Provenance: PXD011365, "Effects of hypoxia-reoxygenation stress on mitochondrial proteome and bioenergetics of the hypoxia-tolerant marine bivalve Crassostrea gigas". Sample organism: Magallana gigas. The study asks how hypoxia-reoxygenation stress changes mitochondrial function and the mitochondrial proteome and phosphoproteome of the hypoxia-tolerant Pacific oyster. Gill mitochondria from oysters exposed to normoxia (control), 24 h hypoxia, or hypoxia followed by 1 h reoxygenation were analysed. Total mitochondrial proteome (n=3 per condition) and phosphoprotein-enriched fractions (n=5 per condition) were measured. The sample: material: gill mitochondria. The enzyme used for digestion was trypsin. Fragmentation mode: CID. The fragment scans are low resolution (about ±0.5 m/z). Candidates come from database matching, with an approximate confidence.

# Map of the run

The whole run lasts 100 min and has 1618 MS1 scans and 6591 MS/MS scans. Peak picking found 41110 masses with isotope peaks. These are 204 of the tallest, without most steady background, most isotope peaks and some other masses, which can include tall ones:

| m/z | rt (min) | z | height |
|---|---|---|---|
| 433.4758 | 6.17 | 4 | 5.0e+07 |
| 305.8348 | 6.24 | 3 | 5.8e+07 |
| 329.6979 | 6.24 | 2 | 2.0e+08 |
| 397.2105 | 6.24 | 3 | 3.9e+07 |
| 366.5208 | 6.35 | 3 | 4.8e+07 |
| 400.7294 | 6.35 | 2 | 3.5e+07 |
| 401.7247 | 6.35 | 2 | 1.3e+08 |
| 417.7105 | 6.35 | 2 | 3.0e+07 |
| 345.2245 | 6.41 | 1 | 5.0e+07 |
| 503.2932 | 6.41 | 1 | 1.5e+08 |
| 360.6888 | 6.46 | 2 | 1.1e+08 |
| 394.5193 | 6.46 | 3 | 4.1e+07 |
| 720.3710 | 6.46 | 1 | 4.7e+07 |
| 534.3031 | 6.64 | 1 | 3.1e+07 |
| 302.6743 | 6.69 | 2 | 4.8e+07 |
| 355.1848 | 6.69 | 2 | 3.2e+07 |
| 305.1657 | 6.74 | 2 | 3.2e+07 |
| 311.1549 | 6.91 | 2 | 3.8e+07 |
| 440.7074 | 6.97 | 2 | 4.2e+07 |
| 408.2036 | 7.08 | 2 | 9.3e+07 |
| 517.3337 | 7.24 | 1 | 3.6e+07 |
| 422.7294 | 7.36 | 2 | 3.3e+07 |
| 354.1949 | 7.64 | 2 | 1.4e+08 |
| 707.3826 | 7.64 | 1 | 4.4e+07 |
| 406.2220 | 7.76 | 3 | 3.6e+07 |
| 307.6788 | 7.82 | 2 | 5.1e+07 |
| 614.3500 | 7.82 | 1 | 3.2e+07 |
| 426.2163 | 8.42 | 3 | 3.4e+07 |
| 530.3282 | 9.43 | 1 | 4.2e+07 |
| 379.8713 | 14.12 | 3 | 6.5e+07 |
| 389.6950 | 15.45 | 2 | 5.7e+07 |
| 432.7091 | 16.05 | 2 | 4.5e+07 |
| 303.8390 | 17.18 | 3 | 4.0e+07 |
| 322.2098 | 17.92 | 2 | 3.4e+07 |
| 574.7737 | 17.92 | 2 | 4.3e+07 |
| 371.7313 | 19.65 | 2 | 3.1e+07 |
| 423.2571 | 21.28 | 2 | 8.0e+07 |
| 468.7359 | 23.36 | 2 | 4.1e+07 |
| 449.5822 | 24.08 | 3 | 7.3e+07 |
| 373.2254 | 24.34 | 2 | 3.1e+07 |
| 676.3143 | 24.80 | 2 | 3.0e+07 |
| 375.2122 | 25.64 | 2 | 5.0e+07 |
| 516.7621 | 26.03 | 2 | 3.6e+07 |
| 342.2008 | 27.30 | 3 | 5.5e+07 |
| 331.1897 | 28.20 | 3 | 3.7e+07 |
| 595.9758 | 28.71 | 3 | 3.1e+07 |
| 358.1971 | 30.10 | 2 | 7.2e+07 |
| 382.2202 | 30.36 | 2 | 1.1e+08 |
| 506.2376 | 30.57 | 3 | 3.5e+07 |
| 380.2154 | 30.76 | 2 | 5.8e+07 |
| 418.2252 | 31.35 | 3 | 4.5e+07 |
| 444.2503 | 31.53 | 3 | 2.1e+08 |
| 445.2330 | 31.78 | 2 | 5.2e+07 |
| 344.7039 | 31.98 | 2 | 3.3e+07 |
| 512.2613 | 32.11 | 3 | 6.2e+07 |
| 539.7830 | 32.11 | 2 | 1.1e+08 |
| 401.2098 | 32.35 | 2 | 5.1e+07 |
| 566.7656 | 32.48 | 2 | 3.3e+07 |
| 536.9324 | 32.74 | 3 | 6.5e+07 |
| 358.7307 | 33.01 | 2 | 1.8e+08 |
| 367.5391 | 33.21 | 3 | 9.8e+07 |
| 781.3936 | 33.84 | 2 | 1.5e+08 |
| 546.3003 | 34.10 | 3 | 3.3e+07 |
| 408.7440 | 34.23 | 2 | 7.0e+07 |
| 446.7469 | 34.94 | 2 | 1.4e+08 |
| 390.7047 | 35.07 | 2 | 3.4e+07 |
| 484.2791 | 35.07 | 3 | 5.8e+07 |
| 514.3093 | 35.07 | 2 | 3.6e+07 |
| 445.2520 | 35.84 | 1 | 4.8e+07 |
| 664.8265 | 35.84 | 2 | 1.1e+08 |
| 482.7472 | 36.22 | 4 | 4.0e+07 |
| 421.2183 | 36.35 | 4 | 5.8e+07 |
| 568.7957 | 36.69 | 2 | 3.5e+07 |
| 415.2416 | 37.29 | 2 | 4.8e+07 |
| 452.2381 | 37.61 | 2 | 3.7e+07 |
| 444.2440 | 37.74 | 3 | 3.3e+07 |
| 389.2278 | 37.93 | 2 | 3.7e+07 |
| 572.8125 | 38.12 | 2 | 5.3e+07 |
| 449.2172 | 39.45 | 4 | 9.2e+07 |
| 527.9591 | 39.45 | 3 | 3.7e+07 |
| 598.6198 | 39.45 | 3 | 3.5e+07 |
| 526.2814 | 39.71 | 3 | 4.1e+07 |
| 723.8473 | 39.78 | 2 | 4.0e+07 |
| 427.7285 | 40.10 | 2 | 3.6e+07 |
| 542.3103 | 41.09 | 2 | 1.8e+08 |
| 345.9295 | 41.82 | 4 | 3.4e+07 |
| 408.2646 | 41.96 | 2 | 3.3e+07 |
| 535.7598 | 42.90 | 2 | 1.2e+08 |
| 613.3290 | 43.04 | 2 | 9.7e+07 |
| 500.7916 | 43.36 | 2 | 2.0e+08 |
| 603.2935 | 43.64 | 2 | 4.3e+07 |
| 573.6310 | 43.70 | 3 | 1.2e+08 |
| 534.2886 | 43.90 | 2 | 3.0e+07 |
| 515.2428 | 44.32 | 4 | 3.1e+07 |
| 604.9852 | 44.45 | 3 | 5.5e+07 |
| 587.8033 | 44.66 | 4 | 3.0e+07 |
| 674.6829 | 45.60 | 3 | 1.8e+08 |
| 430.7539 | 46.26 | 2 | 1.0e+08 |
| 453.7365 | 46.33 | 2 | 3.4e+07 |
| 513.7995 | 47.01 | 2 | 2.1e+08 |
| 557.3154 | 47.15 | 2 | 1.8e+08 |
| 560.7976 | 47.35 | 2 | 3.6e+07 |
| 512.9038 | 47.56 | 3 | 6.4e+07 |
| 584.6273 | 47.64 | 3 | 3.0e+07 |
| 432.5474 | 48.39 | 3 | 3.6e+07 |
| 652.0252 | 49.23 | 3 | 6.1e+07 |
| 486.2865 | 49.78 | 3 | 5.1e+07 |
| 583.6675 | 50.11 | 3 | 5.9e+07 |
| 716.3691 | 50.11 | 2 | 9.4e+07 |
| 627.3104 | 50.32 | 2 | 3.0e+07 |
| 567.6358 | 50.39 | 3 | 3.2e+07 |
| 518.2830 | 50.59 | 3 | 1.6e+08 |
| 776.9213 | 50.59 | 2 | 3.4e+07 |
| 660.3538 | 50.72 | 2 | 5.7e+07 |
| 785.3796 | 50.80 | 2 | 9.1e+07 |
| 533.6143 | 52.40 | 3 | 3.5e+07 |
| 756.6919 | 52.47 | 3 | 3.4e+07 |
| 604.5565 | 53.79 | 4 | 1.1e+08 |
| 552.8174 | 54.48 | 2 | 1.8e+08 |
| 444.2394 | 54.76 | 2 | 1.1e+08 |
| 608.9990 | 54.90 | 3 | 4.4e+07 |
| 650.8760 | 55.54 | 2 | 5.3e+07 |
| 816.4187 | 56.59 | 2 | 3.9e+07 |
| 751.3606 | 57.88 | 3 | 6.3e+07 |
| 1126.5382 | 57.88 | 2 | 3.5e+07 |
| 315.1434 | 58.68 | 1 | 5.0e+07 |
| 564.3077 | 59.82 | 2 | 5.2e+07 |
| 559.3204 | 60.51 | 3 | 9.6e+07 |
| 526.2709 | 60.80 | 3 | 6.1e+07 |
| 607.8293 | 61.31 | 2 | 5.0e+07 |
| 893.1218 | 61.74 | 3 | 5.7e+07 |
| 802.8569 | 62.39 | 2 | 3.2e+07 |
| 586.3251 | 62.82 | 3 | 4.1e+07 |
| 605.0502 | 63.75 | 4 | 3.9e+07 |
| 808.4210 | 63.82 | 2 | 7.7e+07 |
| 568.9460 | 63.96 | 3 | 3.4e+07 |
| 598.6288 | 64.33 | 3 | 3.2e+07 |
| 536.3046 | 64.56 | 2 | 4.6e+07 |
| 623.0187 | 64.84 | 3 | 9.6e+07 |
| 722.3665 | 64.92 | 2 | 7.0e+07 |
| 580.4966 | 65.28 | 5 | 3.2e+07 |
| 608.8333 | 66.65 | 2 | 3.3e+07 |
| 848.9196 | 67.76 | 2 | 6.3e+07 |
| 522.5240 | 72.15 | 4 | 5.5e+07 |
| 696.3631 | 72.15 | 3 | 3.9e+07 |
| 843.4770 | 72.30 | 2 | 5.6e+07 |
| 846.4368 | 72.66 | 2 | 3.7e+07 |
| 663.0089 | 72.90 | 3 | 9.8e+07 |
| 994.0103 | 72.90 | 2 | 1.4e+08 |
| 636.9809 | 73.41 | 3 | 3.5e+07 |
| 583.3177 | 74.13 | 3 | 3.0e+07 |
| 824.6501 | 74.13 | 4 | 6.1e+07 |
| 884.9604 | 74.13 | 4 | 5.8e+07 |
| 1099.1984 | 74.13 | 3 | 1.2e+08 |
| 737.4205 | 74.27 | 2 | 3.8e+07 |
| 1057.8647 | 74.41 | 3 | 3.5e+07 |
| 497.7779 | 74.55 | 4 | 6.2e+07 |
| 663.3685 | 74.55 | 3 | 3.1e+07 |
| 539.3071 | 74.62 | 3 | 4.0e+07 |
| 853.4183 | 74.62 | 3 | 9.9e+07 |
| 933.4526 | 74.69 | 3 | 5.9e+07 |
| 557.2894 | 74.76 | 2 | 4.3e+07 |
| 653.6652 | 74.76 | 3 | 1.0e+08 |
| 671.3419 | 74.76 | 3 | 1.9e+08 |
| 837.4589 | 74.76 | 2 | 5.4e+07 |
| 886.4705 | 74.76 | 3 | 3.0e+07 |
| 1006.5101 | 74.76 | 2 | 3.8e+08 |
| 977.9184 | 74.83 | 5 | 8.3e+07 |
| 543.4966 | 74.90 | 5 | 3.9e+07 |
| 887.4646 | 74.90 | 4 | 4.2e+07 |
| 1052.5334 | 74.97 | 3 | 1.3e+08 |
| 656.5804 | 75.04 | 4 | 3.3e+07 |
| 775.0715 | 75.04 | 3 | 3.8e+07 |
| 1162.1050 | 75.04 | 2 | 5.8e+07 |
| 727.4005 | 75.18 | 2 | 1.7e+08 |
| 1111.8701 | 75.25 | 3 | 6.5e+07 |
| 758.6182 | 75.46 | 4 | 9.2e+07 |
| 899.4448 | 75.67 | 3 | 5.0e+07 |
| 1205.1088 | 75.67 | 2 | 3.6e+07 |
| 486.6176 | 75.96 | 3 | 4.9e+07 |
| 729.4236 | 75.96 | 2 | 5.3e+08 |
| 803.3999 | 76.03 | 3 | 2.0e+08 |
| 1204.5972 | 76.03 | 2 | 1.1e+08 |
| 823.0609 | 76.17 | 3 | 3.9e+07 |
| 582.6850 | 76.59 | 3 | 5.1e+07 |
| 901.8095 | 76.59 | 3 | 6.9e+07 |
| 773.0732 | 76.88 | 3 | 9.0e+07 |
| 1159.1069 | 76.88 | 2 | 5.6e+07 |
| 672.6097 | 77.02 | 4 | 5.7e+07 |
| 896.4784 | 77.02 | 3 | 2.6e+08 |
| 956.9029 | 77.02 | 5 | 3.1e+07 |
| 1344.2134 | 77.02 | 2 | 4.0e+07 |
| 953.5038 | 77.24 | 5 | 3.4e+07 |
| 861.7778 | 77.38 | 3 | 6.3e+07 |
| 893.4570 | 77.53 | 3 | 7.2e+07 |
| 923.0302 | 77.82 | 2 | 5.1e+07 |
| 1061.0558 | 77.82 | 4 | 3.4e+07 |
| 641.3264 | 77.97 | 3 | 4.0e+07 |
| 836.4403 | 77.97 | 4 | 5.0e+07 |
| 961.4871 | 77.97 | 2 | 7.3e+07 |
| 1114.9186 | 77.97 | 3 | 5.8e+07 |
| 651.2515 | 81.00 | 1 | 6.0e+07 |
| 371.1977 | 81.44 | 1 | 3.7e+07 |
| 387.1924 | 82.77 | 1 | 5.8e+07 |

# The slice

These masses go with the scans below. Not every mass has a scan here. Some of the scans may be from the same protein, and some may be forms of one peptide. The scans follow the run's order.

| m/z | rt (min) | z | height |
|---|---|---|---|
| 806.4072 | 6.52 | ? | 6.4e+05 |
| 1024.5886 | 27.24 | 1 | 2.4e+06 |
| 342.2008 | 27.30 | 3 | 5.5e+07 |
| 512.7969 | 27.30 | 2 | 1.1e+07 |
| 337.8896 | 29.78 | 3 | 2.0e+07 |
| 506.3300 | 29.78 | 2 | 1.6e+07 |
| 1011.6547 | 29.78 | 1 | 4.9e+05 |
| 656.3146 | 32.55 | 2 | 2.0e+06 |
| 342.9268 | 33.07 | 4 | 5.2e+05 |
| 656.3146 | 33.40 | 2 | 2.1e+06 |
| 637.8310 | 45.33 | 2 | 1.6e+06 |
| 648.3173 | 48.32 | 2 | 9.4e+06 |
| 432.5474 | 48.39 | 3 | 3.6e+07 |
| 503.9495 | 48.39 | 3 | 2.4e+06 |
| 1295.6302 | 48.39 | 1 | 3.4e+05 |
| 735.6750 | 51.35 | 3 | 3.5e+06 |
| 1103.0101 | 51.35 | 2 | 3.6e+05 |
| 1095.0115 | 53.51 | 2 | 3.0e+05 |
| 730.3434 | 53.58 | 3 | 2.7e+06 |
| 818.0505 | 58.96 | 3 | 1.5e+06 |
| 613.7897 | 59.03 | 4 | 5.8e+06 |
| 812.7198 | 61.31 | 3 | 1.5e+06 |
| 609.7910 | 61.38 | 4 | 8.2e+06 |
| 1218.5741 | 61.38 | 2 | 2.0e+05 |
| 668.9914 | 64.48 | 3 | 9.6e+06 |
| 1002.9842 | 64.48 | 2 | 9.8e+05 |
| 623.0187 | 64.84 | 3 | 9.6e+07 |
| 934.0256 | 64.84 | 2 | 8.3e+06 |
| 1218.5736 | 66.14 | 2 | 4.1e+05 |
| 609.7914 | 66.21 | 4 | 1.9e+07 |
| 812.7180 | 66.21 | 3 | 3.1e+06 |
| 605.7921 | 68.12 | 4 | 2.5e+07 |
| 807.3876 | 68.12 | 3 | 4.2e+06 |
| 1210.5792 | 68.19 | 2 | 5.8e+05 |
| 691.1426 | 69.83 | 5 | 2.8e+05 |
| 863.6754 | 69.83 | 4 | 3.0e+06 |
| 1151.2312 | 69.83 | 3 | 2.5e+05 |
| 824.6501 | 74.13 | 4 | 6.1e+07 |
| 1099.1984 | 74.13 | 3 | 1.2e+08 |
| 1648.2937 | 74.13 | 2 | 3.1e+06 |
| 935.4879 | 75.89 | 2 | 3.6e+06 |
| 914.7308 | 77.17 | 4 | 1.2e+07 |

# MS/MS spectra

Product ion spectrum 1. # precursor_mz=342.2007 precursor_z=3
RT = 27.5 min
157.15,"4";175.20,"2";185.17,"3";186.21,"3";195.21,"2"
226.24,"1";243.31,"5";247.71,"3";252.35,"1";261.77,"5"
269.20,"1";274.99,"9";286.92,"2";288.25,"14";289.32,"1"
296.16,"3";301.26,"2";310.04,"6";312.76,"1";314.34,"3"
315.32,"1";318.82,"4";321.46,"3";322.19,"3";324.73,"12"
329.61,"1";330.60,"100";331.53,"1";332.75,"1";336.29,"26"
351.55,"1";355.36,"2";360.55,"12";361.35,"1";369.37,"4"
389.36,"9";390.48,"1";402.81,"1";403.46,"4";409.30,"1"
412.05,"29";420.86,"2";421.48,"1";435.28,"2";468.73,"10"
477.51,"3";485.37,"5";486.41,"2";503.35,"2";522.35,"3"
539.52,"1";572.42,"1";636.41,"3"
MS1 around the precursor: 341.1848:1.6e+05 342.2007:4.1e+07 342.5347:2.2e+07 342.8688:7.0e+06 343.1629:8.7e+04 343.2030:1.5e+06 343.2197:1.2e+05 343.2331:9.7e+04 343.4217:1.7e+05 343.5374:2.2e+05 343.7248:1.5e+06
Best candidate: ALHLSNTLR
Confidence in the match: very high
Labelled peaks: 175.20 [y1] | 185.17 [b2] | 261.77 [b5²⁺] | 288.25 [y2] | 322.19 [b3] | 336.29 [parent-H2O³⁺] | 360.55 [b7-H2O²⁺ or b7-NH3²⁺] | 369.37 [b7²⁺] | 389.36 [y3] | 390.48 [y3 M+1] | 468.73 [y8-NH3²⁺ or y8-H2O²⁺] | 477.51 [y8²⁺] | 485.37 [y4-H2O] | 503.35 [y4] | 522.35 [b5] | 636.41 [b6]

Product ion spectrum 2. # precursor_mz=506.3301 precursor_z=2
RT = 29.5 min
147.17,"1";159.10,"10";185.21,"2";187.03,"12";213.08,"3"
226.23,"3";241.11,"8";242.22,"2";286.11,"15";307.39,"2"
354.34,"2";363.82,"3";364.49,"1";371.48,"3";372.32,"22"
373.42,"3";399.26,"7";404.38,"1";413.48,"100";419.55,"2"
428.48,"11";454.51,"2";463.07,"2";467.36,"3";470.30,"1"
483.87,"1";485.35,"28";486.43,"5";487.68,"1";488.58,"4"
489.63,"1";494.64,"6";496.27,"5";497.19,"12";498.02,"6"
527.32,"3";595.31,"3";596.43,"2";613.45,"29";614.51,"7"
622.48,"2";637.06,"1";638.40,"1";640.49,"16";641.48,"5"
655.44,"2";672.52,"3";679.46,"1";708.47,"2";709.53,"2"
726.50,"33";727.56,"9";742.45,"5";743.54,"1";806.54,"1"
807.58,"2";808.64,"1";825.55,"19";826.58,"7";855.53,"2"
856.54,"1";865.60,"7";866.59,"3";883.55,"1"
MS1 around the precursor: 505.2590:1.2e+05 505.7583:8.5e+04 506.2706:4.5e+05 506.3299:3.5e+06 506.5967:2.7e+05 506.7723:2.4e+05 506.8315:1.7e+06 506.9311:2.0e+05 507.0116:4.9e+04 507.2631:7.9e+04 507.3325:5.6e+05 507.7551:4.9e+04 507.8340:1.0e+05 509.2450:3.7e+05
Best candidate: SVVIKIPQK
Confidence in the match: very high
Labelled peaks: 147.17 [y1] | 159.10 [a2] | 187.03 [b2] | 286.11 [b3] | 307.39 [y5²⁺] | 363.82 [y6²⁺] | 372.32 [y3] | 373.42 [y3 M+1] | 399.26 [b4] | 413.48 [y7²⁺] | 467.36 [y4-H2O] | 485.35 [y4] | 486.43 [y4 M+1] | 497.19 [parent-H2O²⁺] | 527.32 [b5] | 613.45 [y5] | 614.51 [y5 M+1] | 622.48 [b6-H2O] | 640.49 [b6] | 641.48 [b6 M+1] | 726.50 [y6] | 727.56 [y6 M+1] | 825.55 [y7] | 826.58 [y7 M+1] | 865.60 [b8] | 866.59 [b8 M+1]

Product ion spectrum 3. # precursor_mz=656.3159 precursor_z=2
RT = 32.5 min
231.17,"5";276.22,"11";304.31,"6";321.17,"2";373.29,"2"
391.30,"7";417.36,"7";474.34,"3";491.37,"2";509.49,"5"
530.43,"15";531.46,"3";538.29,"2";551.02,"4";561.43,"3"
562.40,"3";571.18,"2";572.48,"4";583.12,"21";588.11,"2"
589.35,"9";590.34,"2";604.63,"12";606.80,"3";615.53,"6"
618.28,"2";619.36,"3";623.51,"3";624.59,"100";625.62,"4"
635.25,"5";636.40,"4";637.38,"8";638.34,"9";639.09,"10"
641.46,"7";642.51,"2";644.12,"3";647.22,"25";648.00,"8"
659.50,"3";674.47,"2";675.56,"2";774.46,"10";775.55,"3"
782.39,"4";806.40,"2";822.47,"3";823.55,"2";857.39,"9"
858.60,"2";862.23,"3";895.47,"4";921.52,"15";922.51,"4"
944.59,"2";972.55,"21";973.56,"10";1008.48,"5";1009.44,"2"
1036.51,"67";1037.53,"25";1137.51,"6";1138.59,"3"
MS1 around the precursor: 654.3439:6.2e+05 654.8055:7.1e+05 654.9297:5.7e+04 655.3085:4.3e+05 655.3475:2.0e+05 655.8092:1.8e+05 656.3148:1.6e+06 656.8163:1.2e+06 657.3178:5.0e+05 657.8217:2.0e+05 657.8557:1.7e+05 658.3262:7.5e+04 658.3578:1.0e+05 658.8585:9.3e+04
Best candidate: FKDM(+15.99)DELIER
Confidence in the match: very high
Labelled peaks: 276.22 [b2] | 304.31 [y2] | 373.29 [b3-H2O] | 391.30 [b3] | 417.36 [y3] | 530.43 [y4] | 531.46 [y4 M+1] | 538.29 [b4] | 583.12 [y9²⁺] | 635.25 [b5-H2O] | 641.46 [y5-H2O] | 647.22 [parent-H2O²⁺] | 659.50 [y5] | 774.46 [y6] | 775.55 [y6 M+1] | 782.39 [b6] | 895.47 [b7] | 921.52 [y7] | 922.51 [y7 M+1] | 1008.48 [b8] | 1009.44 [b8 M+1] | 1036.51 [y8] | 1037.53 [y8 M+1] | 1137.51 [b9] | 1138.59 [b9 M+1]

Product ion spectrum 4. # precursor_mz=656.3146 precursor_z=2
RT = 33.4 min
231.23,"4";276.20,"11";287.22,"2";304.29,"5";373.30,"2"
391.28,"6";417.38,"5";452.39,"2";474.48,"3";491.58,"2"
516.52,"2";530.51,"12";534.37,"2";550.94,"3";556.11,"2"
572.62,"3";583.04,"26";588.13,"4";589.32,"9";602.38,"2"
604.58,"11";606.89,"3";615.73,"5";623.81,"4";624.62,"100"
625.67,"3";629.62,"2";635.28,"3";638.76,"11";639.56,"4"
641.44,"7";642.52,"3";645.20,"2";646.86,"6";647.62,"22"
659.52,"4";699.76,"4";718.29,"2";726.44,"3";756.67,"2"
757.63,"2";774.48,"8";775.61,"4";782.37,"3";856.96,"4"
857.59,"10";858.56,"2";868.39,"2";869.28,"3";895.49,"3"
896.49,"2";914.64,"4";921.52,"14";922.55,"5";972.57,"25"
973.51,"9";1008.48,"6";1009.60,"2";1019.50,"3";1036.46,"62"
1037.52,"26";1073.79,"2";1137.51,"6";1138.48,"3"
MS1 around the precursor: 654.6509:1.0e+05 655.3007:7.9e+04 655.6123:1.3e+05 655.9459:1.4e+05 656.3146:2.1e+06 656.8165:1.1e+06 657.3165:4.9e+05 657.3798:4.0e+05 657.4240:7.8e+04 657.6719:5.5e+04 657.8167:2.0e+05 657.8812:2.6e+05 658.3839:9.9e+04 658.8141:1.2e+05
Same precursor as scan 3. The peaks in common include scan 3's y2, y3, y4, y5, y6, y7, y8 and y9²⁺.
Best candidate: FKDM(+15.99)DELIER
Confidence in the match: very high
Labelled peaks: 276.20 [b2] | 304.29 [y2] | 373.30 [b3-H2O] | 391.28 [b3] | 417.38 [y3] | 530.51 [y4] | 583.04 [y9²⁺] | 635.28 [b5-H2O] | 641.44 [y5-H2O] | 647.62 [parent-H2O²⁺] | 659.52 [y5] | 774.48 [y6] | 775.61 [y6 M+1] | 782.37 [b6] | 895.49 [b7] | 896.49 [b7 M+1] | 921.52 [y7] | 922.55 [y7 M+1] | 1008.48 [b8] | 1009.60 [b8 M+1] | 1019.50 [y8-NH3] | 1036.46 [y8] | 1037.52 [y8 M+1] | 1137.51 [b9] | 1138.48 [b9 M+1]

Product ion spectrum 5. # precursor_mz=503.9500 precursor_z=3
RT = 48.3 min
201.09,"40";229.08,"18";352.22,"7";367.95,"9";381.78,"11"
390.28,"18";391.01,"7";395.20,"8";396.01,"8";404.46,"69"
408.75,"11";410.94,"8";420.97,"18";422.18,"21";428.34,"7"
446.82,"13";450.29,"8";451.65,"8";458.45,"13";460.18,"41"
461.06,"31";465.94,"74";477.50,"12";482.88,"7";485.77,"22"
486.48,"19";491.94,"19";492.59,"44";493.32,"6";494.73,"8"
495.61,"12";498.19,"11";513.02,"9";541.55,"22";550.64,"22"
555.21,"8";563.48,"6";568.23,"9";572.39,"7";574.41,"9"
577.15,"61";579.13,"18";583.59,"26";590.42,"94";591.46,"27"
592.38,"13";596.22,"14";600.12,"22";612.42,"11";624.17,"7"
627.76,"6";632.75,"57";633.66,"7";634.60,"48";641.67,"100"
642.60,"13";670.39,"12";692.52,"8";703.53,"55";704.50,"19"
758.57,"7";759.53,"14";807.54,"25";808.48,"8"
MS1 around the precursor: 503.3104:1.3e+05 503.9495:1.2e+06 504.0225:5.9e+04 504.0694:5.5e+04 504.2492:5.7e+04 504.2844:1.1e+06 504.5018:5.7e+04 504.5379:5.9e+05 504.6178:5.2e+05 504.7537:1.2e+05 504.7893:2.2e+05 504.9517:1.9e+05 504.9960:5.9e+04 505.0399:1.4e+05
Relative to scan 1, this peptide measures about 485.25 Da heavier. Recurring here: scan 1's y8²⁺. Moved by the same mass: that scan's b2 to 670.39 (b6 here), b3 to 807.54 (b7 here).
Best candidate: DLEKALHLSNTLR
Confidence in the match: very high
Labelled peaks: 201.09 [a2] | 352.22 [y6²⁺] | 404.46 [b7²⁺] | 420.97 [y7²⁺] | 428.34 [y11³⁺] | 465.94 [y12³⁺] | 477.50 [y8²⁺] | 498.19 [parent-H2O³⁺] | 513.02 [y9²⁺] | 572.39 [y5-H2O] | 577.15 [y10²⁺] | 590.42 [y5] | 591.46 [y5 M+1] | 641.67 [y11²⁺] | 670.39 [b6] | 703.53 [y6] | 704.50 [y6 M+1] | 807.54 [b7] | 808.48 [b7 M+1]

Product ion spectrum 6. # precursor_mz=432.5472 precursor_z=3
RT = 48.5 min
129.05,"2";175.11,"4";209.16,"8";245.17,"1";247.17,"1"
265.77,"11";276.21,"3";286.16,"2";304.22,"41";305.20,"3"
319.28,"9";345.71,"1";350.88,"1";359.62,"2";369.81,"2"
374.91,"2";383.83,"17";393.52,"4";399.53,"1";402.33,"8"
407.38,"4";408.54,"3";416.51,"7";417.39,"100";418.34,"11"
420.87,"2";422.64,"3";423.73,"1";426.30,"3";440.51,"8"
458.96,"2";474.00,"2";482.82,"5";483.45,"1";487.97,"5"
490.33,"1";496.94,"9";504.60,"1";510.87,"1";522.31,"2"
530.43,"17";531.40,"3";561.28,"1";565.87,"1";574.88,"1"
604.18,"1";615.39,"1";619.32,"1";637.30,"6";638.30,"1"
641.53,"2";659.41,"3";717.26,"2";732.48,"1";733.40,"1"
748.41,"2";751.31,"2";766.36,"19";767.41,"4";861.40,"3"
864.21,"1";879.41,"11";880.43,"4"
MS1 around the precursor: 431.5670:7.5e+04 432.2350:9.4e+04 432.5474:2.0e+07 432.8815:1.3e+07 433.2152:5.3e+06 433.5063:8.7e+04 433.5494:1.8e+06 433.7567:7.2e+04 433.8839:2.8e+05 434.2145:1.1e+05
Compared with scan 4, this peptide measures about 15.99 Da lighter. Recurring here: scan 4's b2, y2, y3, y4 and y5. Shifted by that mass: scan 4's b6 to 766.36, b7 to 879.41.
Best candidate: FKDMDELIER
Confidence in the match: very high
Labelled peaks: 175.11 [y1] | 209.16 [y3²⁺] | 265.77 [y4²⁺] | 276.21 [b2] | 304.22 [y2] | 319.28 [b5²⁺] | 383.83 [b6²⁺ or y9³⁺] | 417.39 [y3] | 418.34 [y3 M+1] | 440.51 [b7²⁺] | 487.97 [b8-H2O²⁺] | 496.94 [b8²⁺] | 530.43 [y4] | 531.40 [y4 M+1] | 637.30 [b5] | 638.30 [b5 M+1] | 659.41 [y5] | 766.36 [b6] | 767.41 [b6 M+1] | 861.40 [b7-H2O] | 879.41 [b7] | 880.43 [b7 M+1]

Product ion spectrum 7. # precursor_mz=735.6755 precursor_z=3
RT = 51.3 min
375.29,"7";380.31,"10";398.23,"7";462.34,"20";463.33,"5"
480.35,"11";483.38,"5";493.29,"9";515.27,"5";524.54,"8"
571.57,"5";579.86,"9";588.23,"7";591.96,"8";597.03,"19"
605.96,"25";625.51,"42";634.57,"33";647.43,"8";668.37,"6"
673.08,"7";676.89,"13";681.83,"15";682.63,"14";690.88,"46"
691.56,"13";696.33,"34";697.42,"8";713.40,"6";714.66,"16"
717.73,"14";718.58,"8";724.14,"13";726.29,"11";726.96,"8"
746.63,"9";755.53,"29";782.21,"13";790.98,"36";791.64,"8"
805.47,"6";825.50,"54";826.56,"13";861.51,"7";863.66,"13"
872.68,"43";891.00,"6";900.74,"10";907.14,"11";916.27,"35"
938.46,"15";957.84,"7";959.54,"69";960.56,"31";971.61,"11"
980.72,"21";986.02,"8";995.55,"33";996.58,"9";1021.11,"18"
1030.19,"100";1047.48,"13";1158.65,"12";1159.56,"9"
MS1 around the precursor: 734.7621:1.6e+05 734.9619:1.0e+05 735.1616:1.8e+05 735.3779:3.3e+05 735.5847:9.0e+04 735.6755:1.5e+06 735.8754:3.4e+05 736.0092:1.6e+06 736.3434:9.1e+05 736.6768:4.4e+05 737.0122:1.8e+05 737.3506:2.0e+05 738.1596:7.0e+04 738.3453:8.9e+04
Best candidate: M(+15.99)SGNGRELGEYGLEAYSEVK
Confidence in the match: very high
Labelled peaks: 375.29 [y3] | 462.34 [y4] | 515.27 [b10-H2O²⁺] | 524.54 [b10²⁺] | 579.86 [y10²⁺] | 597.03 [b11-H2O²⁺] | 605.96 [b11²⁺] | 625.51 [y5] | 634.57 [b12²⁺] | 673.08 [y12²⁺] | 690.88 [b13²⁺] | 696.33 [y6] | 697.42 [y6 M+1] | 746.63 [b14-H2O²⁺] | 755.53 [b14²⁺] | 790.98 [b15²⁺] | 825.50 [y7] | 826.56 [y7 M+1] | 861.51 [b8] | 872.68 [b16²⁺] | 900.74 [y16²⁺] | 907.14 [b17-H2O²⁺] | 916.27 [b17²⁺] | 938.46 [y8] | 957.84 [y17²⁺] | 971.61 [b18-H2O²⁺] | 980.72 [b18²⁺] | 986.02 [y18²⁺] | 995.55 [y9] | 996.58 [y9 M+1] | 1047.48 [b10] | 1158.65 [y10] | 1159.56 [y10 M+1]

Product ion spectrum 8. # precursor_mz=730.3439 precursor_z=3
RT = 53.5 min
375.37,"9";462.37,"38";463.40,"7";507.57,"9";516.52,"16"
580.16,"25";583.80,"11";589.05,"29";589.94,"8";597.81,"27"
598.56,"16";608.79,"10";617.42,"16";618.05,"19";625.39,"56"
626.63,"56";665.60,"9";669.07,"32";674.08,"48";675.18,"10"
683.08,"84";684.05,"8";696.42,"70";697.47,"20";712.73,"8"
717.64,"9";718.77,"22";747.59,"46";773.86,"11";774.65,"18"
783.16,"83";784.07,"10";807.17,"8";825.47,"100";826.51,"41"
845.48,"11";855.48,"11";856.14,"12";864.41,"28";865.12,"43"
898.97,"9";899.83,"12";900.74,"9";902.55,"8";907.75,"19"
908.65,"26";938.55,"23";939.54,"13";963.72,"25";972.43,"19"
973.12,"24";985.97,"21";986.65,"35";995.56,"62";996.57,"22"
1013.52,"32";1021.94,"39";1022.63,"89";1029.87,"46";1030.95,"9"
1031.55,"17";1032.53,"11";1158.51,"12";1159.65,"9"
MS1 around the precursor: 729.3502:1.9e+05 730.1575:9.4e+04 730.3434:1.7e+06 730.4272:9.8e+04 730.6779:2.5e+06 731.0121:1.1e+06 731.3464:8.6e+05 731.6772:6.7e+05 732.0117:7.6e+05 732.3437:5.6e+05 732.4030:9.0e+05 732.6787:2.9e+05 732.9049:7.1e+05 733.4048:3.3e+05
Compared with scan 7, this peptide measures about 15.99 Da lighter. Shared peaks include that scan's y5, y6, y7, y8, y9, y10, y10²⁺ and y18²⁺. Moved by the same mass, divided by the ion's charge: that scan's b8 to 845.48, b10 to 1031.55, b10²⁺ to 516.52, b11²⁺ to 597.81, b12²⁺ to 626.63.
Best candidate: MSGNGRELGEYGLEAYSEVK
Confidence in the match: very high
Labelled peaks: 375.37 [y3] | 462.37 [y4] | 463.40 [y4 M+1] | 516.52 [b10²⁺] | 580.16 [y10²⁺] | 589.05 [b11-H2O²⁺] | 597.81 [b11²⁺] | 617.42 [b12-H2O²⁺] | 625.39 [y5] | 626.63 [b12²⁺] | 683.08 [b13²⁺] | 696.42 [y6] | 697.47 [y6 M+1] | 747.59 [b14²⁺] | 773.86 [b15-H2O²⁺] | 783.16 [b15²⁺] | 825.47 [y7] | 826.51 [y7 M+1] | 845.48 [b8] | 855.48 [b16-H2O²⁺] | 864.41 [b16²⁺] | 898.97 [b17-H2O²⁺] | 902.55 [b9] | 938.55 [y8] | 939.54 [y8 M+1] | 972.43 [b18²⁺] | 985.97 [y18²⁺] | 995.56 [y9] | 996.57 [y9 M+1] | 1021.94 [b19²⁺] | 1029.87 [y19²⁺] | 1031.55 [b10] | 1032.53 [b10 M+1] | 1158.51 [y10] | 1159.65 [y10 M+1]

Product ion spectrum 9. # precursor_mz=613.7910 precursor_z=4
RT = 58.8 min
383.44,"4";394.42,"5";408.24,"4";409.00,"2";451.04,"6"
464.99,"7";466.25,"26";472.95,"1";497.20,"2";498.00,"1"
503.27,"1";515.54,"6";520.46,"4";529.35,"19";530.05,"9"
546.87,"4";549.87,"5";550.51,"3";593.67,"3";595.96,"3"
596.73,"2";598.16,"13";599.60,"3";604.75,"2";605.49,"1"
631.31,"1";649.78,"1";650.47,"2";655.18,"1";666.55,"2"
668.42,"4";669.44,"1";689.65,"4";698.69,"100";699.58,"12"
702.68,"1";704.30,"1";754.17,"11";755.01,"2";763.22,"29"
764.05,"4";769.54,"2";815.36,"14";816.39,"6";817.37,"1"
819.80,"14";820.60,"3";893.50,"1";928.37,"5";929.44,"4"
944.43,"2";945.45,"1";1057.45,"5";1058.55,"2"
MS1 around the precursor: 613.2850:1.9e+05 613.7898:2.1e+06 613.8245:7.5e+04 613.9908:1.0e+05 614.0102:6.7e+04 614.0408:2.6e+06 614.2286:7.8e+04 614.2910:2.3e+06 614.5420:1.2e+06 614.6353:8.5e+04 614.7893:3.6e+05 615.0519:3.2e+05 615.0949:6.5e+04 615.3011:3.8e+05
Best candidate: M(+15.99)GDKGYFIEPTVFADVKDEM(+15.99)K
Confidence in the match: very high
Labelled peaks: 408.24 [b7²⁺] | 466.25 [y12³⁺] | 529.35 [b9²⁺] | 549.87 [y9²⁺] | 668.42 [b6] | 669.44 [b6 M+1] | 698.69 [y12²⁺] | 754.17 [y13-H2O²⁺ or y13-NH3²⁺] | 763.22 [y13²⁺ or y20-H2O³⁺] | 815.36 [b7] | 816.39 [b7 M+1] | 819.80 [y14²⁺] | 928.37 [b8] | 929.44 [b8 M+1] | 1057.45 [b9] | 1058.55 [b9 M+1]

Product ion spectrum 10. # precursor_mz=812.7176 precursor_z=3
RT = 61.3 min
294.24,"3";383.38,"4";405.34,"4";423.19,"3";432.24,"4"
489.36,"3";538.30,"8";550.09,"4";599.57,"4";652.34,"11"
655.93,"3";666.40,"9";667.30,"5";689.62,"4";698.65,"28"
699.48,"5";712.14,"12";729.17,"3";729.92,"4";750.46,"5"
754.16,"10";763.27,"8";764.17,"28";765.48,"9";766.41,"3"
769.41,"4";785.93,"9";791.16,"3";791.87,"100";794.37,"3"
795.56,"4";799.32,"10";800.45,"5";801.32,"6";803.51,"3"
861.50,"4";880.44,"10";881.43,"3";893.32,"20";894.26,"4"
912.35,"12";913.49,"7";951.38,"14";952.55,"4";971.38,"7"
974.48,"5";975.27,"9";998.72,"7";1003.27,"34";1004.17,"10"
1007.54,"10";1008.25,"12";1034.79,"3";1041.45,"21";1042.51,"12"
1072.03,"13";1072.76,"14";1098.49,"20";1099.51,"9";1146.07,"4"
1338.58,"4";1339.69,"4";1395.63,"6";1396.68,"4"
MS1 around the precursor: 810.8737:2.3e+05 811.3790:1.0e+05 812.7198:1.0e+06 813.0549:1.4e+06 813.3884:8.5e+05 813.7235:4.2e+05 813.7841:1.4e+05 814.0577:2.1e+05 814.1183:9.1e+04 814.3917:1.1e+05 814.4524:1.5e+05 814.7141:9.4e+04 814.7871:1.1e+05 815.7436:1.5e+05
Compared with scan 9, this peptide measures about 16.00 Da lighter. Shared peaks include scan 9's y12²⁺. Moved by the same mass: scan 9's b6 to 652.34, b7 to 799.32, b8 to 912.35, b9 to 1041.45.
Best candidate: MGDKGYFIEPTVFADVKDEM(+15.99)K
Confidence in the match: very high
Labelled peaks: 294.24 [y2] | 383.38 [y6²⁺] | 423.19 [y3] | 432.24 [b4] | 489.36 [b5] | 538.30 [y4] | 599.57 [y10²⁺] | 652.34 [b6] | 666.40 [y5] | 667.30 [y5 M+1] | 698.65 [y12²⁺] | 764.17 [b20³⁺] | 765.48 [y6] | 766.41 [y6 M+1] | 799.32 [b7] | 800.45 [b7 M+1] | 880.44 [y7] | 881.43 [y7 M+1] | 893.32 [y15²⁺] | 912.35 [b8] | 913.49 [b8 M+1] | 951.38 [y8] | 952.55 [y8 M+1] | 974.48 [y16²⁺] | 1003.27 [y17²⁺] | 1007.54 [b18²⁺] | 1041.45 [b9] | 1042.51 [b9 M+1] | 1072.03 [b19²⁺] | 1098.49 [y9] | 1099.51 [y9 M+1] | 1338.58 [b12] | 1339.69 [b12 M+1] | 1395.63 [y12] | 1396.68 [y12 M+1]

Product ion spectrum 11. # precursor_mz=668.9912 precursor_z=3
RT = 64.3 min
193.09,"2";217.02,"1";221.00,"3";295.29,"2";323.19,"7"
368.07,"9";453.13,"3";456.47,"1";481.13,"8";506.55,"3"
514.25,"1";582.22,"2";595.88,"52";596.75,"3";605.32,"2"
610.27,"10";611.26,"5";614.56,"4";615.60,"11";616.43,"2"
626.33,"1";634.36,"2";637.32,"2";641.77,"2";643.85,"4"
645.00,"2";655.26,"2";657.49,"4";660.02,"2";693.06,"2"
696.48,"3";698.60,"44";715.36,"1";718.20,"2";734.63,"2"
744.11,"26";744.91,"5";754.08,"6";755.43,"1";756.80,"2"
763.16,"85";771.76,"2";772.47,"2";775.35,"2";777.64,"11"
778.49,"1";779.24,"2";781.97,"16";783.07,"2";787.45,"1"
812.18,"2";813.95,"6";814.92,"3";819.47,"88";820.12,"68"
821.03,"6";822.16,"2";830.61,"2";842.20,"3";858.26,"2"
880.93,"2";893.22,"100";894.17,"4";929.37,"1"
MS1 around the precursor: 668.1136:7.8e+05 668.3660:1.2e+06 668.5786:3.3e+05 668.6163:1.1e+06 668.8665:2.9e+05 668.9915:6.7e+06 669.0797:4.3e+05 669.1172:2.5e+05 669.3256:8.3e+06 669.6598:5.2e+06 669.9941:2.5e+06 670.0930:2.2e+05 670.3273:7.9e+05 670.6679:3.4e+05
Against scan 10, this peptide measures about 431.18 Da lighter. The peaks in common include that scan's y12²⁺ and y15²⁺. Shifted by that mass: that scan's b6 to 221.00 (b2 here), b7 to 368.07 (b3 here), b8 to 481.13 (b4 here), b9 to 610.27 (b5 here).
Best candidate: GYFIEPTVFADVKDEM(+15.99)K
Confidence in the match: high
Labelled peaks: 221.00 [b2] | 368.07 [b3] | 481.13 [b4] | 595.88 [y15³⁺] | 610.27 [b5] | 611.26 [b5 M+1] | 698.60 [y12²⁺] | 763.16 [y13²⁺] | 819.47 [y14²⁺] | 893.22 [y15²⁺]

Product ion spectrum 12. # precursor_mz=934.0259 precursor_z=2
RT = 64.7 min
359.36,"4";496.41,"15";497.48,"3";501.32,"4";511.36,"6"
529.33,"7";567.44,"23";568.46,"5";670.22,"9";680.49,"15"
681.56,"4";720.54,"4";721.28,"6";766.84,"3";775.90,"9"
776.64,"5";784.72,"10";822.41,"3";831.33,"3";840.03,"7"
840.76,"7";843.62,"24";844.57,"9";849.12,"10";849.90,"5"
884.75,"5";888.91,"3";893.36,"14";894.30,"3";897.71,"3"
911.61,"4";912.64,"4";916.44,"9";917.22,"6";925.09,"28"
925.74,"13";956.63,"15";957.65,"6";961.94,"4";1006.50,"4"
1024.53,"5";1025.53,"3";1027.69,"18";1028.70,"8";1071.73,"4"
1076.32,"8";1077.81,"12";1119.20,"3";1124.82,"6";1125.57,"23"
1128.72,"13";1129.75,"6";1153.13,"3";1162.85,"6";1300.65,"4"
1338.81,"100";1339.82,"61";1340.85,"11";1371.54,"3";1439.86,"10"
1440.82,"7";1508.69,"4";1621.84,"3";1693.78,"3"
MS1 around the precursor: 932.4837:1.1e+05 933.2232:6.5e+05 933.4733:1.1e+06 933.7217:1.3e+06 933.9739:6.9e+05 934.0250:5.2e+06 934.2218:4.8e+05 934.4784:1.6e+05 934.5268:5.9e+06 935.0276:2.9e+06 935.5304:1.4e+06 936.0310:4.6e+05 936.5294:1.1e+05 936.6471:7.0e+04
Best candidate: VAEQTPLTALYIAHLAR
Confidence in the match: very high
Labelled peaks: 359.36 [y3] | 496.41 [y4] | 497.48 [y4 M+1] | 501.32 [a5] | 511.36 [b5-H2O] | 529.33 [b5] | 567.44 [y5] | 568.46 [y5 M+1] | 670.22 [y12²⁺] | 680.49 [y6] | 681.56 [y6 M+1] | 720.54 [y13²⁺] | 784.72 [y14²⁺] | 822.41 [b8-H2O] | 843.62 [y7] | 844.57 [y7 M+1] | 849.12 [y15²⁺] | 884.75 [y16²⁺] | 911.61 [b9] | 925.09 [parent-H2O²⁺] | 956.63 [y8] | 957.65 [y8 M+1] | 1024.53 [b10] | 1025.53 [b10 M+1] | 1027.69 [y9] | 1028.70 [y9 M+1] | 1128.72 [y10] | 1129.75 [y10 M+1] | 1300.65 [b12] | 1338.81 [y12] | 1339.82 [y12 M+1] | 1439.86 [y13] | 1440.82 [y13 M+1] | 1621.84 [b15]

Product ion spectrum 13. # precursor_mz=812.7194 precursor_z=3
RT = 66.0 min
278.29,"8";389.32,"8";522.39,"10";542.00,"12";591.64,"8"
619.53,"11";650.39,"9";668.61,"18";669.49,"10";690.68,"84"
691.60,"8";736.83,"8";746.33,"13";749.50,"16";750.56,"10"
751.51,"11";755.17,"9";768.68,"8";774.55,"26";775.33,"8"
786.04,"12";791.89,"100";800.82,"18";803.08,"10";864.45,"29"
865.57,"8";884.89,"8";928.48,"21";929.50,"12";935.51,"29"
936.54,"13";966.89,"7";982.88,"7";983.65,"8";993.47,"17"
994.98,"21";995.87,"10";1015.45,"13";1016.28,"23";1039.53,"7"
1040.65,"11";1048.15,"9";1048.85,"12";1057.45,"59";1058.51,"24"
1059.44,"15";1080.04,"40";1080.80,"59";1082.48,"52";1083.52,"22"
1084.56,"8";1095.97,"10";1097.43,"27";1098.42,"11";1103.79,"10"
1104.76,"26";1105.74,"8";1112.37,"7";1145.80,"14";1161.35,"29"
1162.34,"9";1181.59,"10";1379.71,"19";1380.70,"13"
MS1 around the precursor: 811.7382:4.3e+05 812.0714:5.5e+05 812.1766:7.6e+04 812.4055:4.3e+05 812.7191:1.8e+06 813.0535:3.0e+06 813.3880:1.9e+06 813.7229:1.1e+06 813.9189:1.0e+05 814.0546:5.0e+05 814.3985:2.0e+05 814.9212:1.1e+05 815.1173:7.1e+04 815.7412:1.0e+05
Compared with scan 9, the neutral mass is about 16.00 Da lighter. Shared peaks include that scan's b8 and b9. Moved by the same mass, divided by the ion's charge: scan 9's y12²⁺ to 690.68.
Best candidate: M(+15.99)GDKGYFIEPTVFADVKDEMK
Confidence in the match: very high
Labelled peaks: 278.29 [y2] | 389.32 [y3-H2O] | 522.39 [y4] | 591.64 [y10²⁺] | 619.53 [b11-H2O²⁺] | 650.39 [y5] | 690.68 [y12²⁺] | 749.50 [y6] | 750.56 [y6 M+1] | 751.51 [b13²⁺] | 755.17 [y13²⁺] | 864.45 [y7] | 865.57 [y7 M+1] | 928.48 [b8] | 929.50 [b8 M+1] | 935.51 [y8] | 936.54 [y8 M+1] | 966.89 [y16²⁺] | 994.98 [y17²⁺] | 1015.45 [b18²⁺] | 1039.53 [b9-H2O] | 1057.45 [b9] | 1058.51 [b9 M+1] | 1080.04 [b19²⁺] | 1082.48 [y9] | 1083.52 [y9 M+1] | 1145.80 [b20²⁺] | 1181.59 [y10] | 1379.71 [y12] | 1380.70 [y12 M+1]

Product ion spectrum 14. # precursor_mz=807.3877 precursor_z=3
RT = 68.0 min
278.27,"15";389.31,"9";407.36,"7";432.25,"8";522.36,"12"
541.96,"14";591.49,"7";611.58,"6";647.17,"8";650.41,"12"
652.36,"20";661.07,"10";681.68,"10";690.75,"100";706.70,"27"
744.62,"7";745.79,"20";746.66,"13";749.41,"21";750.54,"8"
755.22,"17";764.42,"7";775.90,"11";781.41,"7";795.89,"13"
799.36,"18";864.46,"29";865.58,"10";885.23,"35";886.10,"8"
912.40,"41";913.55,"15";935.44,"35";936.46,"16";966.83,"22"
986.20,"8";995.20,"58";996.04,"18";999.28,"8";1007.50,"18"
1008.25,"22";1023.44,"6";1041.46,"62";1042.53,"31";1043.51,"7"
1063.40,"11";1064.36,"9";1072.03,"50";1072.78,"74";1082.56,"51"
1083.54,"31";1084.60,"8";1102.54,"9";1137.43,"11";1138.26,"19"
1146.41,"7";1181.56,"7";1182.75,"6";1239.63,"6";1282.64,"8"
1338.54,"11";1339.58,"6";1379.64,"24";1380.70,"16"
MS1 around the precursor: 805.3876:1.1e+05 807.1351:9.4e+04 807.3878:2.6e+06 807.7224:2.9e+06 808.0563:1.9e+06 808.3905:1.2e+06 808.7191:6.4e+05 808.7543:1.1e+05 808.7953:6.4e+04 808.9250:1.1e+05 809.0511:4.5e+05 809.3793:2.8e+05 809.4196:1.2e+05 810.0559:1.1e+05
Relative to scan 10, this peptide measures about 15.99 Da lighter. Recurring here: that scan's b4, b6, b7, b8, b9, b12, b18²⁺ and b19²⁺. Moved by the same mass: that scan's y2 to 278.27, y3 to 407.36, y4 to 522.36, y5 to 650.41, y6 to 749.41.
Best candidate: MGDKGYFIEPTVFADVKDEMK
Confidence in the match: very high
Labelled peaks: 278.27 [y2] | 407.36 [y3] | 432.25 [b4] | 522.36 [y4] | 591.49 [y10²⁺] | 650.41 [y5] | 652.36 [b6] | 661.07 [b12-H2O²⁺] | 690.75 [y12²⁺] | 706.70 [y18³⁺] | 749.41 [y6] | 750.54 [y6 M+1] | 755.22 [y13²⁺] | 781.41 [b7-H2O] | 799.36 [b7] | 864.46 [y7] | 865.58 [y7 M+1] | 885.23 [y15²⁺] | 912.40 [b8] | 913.55 [b8 M+1] | 935.44 [y8] | 936.46 [y8 M+1] | 966.83 [y16²⁺] | 986.20 [y17-H2O²⁺] | 995.20 [y17²⁺] | 1007.50 [b18²⁺] | 1023.44 [b9-H2O] | 1041.46 [b9] | 1042.53 [b9 M+1] | 1072.03 [b19²⁺] | 1082.56 [y9] | 1083.54 [y9 M+1] | 1137.43 [b20²⁺] | 1181.56 [y10] | 1182.75 [y10 M+1] | 1239.63 [b11] | 1282.64 [y11] | 1338.54 [b12] | 1339.58 [b12 M+1] | 1379.64 [y12] | 1380.70 [y12 M+1]

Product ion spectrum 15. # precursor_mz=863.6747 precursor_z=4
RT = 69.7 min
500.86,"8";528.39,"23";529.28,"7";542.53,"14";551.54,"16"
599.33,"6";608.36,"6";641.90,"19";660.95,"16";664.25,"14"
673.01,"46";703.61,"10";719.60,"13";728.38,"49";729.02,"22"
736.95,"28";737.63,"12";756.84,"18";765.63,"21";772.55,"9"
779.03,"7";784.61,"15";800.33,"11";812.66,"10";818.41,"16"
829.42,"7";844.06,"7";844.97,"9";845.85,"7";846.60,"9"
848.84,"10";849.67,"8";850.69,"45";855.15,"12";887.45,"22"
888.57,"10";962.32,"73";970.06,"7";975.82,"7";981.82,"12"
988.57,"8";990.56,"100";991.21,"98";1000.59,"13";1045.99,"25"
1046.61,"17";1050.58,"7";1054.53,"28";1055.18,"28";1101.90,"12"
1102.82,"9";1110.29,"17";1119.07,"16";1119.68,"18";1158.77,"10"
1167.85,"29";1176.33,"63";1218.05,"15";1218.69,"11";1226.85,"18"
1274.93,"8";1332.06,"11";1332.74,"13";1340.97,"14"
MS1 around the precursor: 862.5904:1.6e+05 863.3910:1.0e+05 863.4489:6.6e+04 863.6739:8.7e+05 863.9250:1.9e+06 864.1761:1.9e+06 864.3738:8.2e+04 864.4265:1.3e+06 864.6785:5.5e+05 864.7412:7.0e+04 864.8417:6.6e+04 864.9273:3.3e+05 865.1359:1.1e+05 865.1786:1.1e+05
Best candidate: RTVGNPFDLTNEQGPQVDQEQTDKIMSYIK
Confidence in the match: high
Labelled peaks: 500.86 [b9²⁺] | 528.39 [b5] | 529.28 [b5 M+1] | 551.54 [b10²⁺] | 641.90 [y16³⁺] | 660.95 [y17³⁺] | 673.01 [b12²⁺] | 703.61 [y18³⁺] | 736.95 [b13²⁺] | 765.63 [b14²⁺] | 772.55 [b7] | 784.61 [y20³⁺] | 818.41 [y21³⁺] | 887.45 [b8] | 888.57 [b8 M+1] | 962.32 [y16²⁺] | 981.82 [b26³⁺ or y17-H2O²⁺] | 990.56 [y17²⁺] | 1000.59 [b9] | 1054.53 [y18²⁺] | 1119.07 [y19²⁺] | 1176.33 [y20²⁺] | 1226.85 [y10 or y21²⁺] | 1340.97 [y23²⁺ or b24-H2O²⁺]

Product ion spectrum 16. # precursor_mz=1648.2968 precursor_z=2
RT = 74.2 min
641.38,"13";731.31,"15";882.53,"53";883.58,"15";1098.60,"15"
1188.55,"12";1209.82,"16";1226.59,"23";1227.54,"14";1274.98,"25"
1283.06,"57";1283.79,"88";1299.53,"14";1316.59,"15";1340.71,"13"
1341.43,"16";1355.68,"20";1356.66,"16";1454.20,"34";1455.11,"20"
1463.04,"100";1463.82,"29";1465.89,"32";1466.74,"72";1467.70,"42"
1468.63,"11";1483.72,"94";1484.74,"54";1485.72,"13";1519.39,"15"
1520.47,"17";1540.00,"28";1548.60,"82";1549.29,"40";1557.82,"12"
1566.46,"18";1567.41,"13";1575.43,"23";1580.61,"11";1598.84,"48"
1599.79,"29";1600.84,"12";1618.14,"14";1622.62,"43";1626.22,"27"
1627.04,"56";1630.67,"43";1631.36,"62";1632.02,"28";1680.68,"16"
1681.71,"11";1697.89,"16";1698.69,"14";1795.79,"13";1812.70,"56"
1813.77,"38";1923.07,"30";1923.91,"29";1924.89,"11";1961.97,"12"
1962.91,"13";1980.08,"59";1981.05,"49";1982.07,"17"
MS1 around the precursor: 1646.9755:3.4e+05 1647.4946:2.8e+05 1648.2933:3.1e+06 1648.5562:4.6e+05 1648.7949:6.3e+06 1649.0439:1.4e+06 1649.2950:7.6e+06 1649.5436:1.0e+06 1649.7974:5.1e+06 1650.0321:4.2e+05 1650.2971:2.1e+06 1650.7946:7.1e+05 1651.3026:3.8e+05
Best candidate: TVGNPFDLTNEQGPQVDQEQTDKIMSYIK
Confidence in the match: very high
Labelled peaks: 641.38 [y5] | 731.31 [b7] | 882.53 [y7] | 883.58 [y7 M+1] | 1098.60 [y9] | 1188.55 [b11] | 1226.59 [y10 or y21²⁺] | 1283.06 [y22²⁺] | 1299.53 [b12-NH3] | 1316.59 [b12] | 1340.71 [y23²⁺] | 1355.68 [b13-H2O or y11] | 1463.04 [y25²⁺] | 1466.74 [y12-NH3] | 1467.70 [y12-NH3 M+1] | 1483.72 [y12] | 1484.74 [y12 M+1] | 1548.60 [y27²⁺] | 1575.43 [b28²⁺] | 1598.84 [y13 or b15] | 1697.89 [y14 or b16] | 1795.79 [b17-NH3] | 1923.07 [y16] | 1961.97 [y17-H2O] | 1962.91 [y17-H2O M+1] | 1980.08 [y17] | 1981.05 [y17 M+1]

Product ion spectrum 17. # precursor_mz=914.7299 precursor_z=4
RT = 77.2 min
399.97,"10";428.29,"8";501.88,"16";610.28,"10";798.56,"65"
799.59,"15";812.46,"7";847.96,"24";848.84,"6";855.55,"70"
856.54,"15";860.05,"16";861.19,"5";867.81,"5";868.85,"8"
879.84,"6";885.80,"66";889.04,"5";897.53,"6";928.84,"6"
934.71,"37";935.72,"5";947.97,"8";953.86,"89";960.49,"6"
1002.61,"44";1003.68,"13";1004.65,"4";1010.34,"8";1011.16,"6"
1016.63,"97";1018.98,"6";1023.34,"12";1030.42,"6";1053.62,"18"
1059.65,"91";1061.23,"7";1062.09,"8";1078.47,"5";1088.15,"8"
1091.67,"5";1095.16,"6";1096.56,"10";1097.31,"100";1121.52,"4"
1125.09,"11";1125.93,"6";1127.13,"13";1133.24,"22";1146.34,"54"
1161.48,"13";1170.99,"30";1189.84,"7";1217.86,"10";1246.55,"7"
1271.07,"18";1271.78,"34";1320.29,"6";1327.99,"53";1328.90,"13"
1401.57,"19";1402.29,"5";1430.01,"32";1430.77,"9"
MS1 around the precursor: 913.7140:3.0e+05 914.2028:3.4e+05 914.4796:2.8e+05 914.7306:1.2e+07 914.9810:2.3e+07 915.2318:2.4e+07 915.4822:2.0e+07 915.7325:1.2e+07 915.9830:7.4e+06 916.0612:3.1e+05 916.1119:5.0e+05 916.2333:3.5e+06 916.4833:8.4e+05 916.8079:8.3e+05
Best candidate: GYFIEPTVFADVKDEMKIAQEEIFGPVQTILK
Confidence in the match: very high
Labelled peaks: 399.97 [y7²⁺] | 428.29 [y8²⁺] | 501.88 [y9²⁺] | 610.28 [b5] | 798.56 [y7] | 799.59 [y7 M+1] | 855.55 [y8] | 885.80 [b23³⁺] | 934.71 [b24³⁺] | 953.86 [b25³⁺] | 1002.61 [y9] | 1003.68 [y9 M+1] | 1016.63 [y27³⁺] | 1059.65 [y28³⁺] | 1095.16 [y19²⁺] | 1097.31 [y29³⁺] | 1133.24 [b20-H2O²⁺ or b30³⁺] | 1146.34 [y30³⁺] | 1170.99 [b31³⁺] | 1271.07 [b22²⁺] | 1327.99 [b23²⁺] | 1401.57 [b24²⁺] | 1430.01 [b25²⁺]

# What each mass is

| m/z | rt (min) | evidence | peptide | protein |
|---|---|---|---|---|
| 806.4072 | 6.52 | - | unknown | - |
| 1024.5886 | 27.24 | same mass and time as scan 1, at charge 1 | ALHLSNTLR | aldehyde dehydrogenase (NAD(+)) (K1QNT7) |
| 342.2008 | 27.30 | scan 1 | ALHLSNTLR | aldehyde dehydrogenase (NAD(+)) (K1QNT7) |
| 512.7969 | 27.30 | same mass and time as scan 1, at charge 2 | ALHLSNTLR | aldehyde dehydrogenase (NAD(+)) (K1QNT7) |
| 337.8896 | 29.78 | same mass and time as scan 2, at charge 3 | SVVIKIPQK | aldehyde dehydrogenase (NAD(+)) (K1QNT7) |
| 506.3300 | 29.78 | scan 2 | SVVIKIPQK | aldehyde dehydrogenase (NAD(+)) (K1QNT7) |
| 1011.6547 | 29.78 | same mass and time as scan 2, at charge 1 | SVVIKIPQK | aldehyde dehydrogenase (NAD(+)) (K1QNT7) |
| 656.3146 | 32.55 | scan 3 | FKDM(+15.99)DELIER | aldehyde dehydrogenase (NAD(+)) (K1QNT7) |
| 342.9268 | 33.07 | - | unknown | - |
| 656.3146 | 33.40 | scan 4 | FKDM(+15.99)DELIER | aldehyde dehydrogenase (NAD(+)) (K1QNT7) |
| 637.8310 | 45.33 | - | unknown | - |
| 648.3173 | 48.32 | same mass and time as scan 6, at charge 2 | FKDMDELIER | aldehyde dehydrogenase (NAD(+)) (K1QNT7) |
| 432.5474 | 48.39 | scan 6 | FKDMDELIER | aldehyde dehydrogenase (NAD(+)) (K1QNT7) |
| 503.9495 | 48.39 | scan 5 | DLEKALHLSNTLR | aldehyde dehydrogenase (NAD(+)) (K1QNT7) |
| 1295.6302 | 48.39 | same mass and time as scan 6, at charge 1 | FKDMDELIER | aldehyde dehydrogenase (NAD(+)) (K1QNT7) |
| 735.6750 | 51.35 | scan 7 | M(+15.99)SGNGRELGEYGLEAYSEVK | aldehyde dehydrogenase (NAD(+)) (K1QNT7) |
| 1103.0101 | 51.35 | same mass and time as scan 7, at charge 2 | M(+15.99)SGNGRELGEYGLEAYSEVK | aldehyde dehydrogenase (NAD(+)) (K1QNT7) |
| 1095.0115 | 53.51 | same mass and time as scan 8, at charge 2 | MSGNGRELGEYGLEAYSEVK | aldehyde dehydrogenase (NAD(+)) (K1QNT7) |
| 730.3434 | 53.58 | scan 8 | MSGNGRELGEYGLEAYSEVK | aldehyde dehydrogenase (NAD(+)) (K1QNT7) |
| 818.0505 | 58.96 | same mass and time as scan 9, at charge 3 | M(+15.99)GDKGYFIEPTVFADVKDEM(+15.99)K | aldehyde dehydrogenase (NAD(+)) (K1QNT7) |
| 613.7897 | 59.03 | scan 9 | M(+15.99)GDKGYFIEPTVFADVKDEM(+15.99)K | aldehyde dehydrogenase (NAD(+)) (K1QNT7) |
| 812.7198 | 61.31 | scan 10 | MGDKGYFIEPTVFADVKDEM(+15.99)K | aldehyde dehydrogenase (NAD(+)) (K1QNT7) |
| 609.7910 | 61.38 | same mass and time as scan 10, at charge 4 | MGDKGYFIEPTVFADVKDEM(+15.99)K | aldehyde dehydrogenase (NAD(+)) (K1QNT7) |
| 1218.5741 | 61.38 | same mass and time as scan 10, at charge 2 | MGDKGYFIEPTVFADVKDEM(+15.99)K | aldehyde dehydrogenase (NAD(+)) (K1QNT7) |
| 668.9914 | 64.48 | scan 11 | GYFIEPTVFADVKDEM(+15.99)K | aldehyde dehydrogenase (NAD(+)) (K1QNT7) |
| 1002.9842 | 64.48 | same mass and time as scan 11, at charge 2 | GYFIEPTVFADVKDEM(+15.99)K | aldehyde dehydrogenase (NAD(+)) (K1QNT7) |
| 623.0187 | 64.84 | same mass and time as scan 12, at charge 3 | VAEQTPLTALYIAHLAR | aldehyde dehydrogenase (NAD(+)) (K1QNT7) |
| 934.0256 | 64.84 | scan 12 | VAEQTPLTALYIAHLAR | aldehyde dehydrogenase (NAD(+)) (K1QNT7) |
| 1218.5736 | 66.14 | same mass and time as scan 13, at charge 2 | M(+15.99)GDKGYFIEPTVFADVKDEMK | aldehyde dehydrogenase (NAD(+)) (K1QNT7) |
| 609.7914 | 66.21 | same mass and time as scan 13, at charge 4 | M(+15.99)GDKGYFIEPTVFADVKDEMK | aldehyde dehydrogenase (NAD(+)) (K1QNT7) |
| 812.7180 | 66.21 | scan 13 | M(+15.99)GDKGYFIEPTVFADVKDEMK | aldehyde dehydrogenase (NAD(+)) (K1QNT7) |
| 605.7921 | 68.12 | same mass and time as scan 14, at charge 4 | MGDKGYFIEPTVFADVKDEMK | aldehyde dehydrogenase (NAD(+)) (K1QNT7) |
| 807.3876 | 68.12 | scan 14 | MGDKGYFIEPTVFADVKDEMK | aldehyde dehydrogenase (NAD(+)) (K1QNT7) |
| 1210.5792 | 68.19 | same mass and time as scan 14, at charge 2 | MGDKGYFIEPTVFADVKDEMK | aldehyde dehydrogenase (NAD(+)) (K1QNT7) |
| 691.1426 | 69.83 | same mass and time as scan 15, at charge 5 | RTVGNPFDLTNEQGPQVDQEQTDKIMSYIK | aldehyde dehydrogenase (NAD(+)) (K1QNT7) |
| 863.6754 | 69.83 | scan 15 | RTVGNPFDLTNEQGPQVDQEQTDKIMSYIK | aldehyde dehydrogenase (NAD(+)) (K1QNT7) |
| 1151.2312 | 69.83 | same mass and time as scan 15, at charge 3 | RTVGNPFDLTNEQGPQVDQEQTDKIMSYIK | aldehyde dehydrogenase (NAD(+)) (K1QNT7) |
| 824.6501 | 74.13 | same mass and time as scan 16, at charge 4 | TVGNPFDLTNEQGPQVDQEQTDKIMSYIK | aldehyde dehydrogenase (NAD(+)) (K1QNT7) |
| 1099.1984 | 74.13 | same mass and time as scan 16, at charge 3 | TVGNPFDLTNEQGPQVDQEQTDKIMSYIK | aldehyde dehydrogenase (NAD(+)) (K1QNT7) |
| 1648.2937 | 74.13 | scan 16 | TVGNPFDLTNEQGPQVDQEQTDKIMSYIK | aldehyde dehydrogenase (NAD(+)) (K1QNT7) |
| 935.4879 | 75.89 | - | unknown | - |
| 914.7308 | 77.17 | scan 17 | GYFIEPTVFADVKDEMKIAQEEIFGPVQTILK | aldehyde dehydrogenase (NAD(+)) (K1QNT7) |

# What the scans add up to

- Scans 1, 2, 3, 4, 5, 6, 7, 8, 9, 10, 11, 12, 13, 14, 15, 16 and 17: 11 peptides of aldehyde dehydrogenase (NAD(+)) (CGI_10012671, K1QNT7, Magallana gigas). These scans cover residues 212-228, 348-377, 393-438, 454-466 and 489-517 of its 519 residues.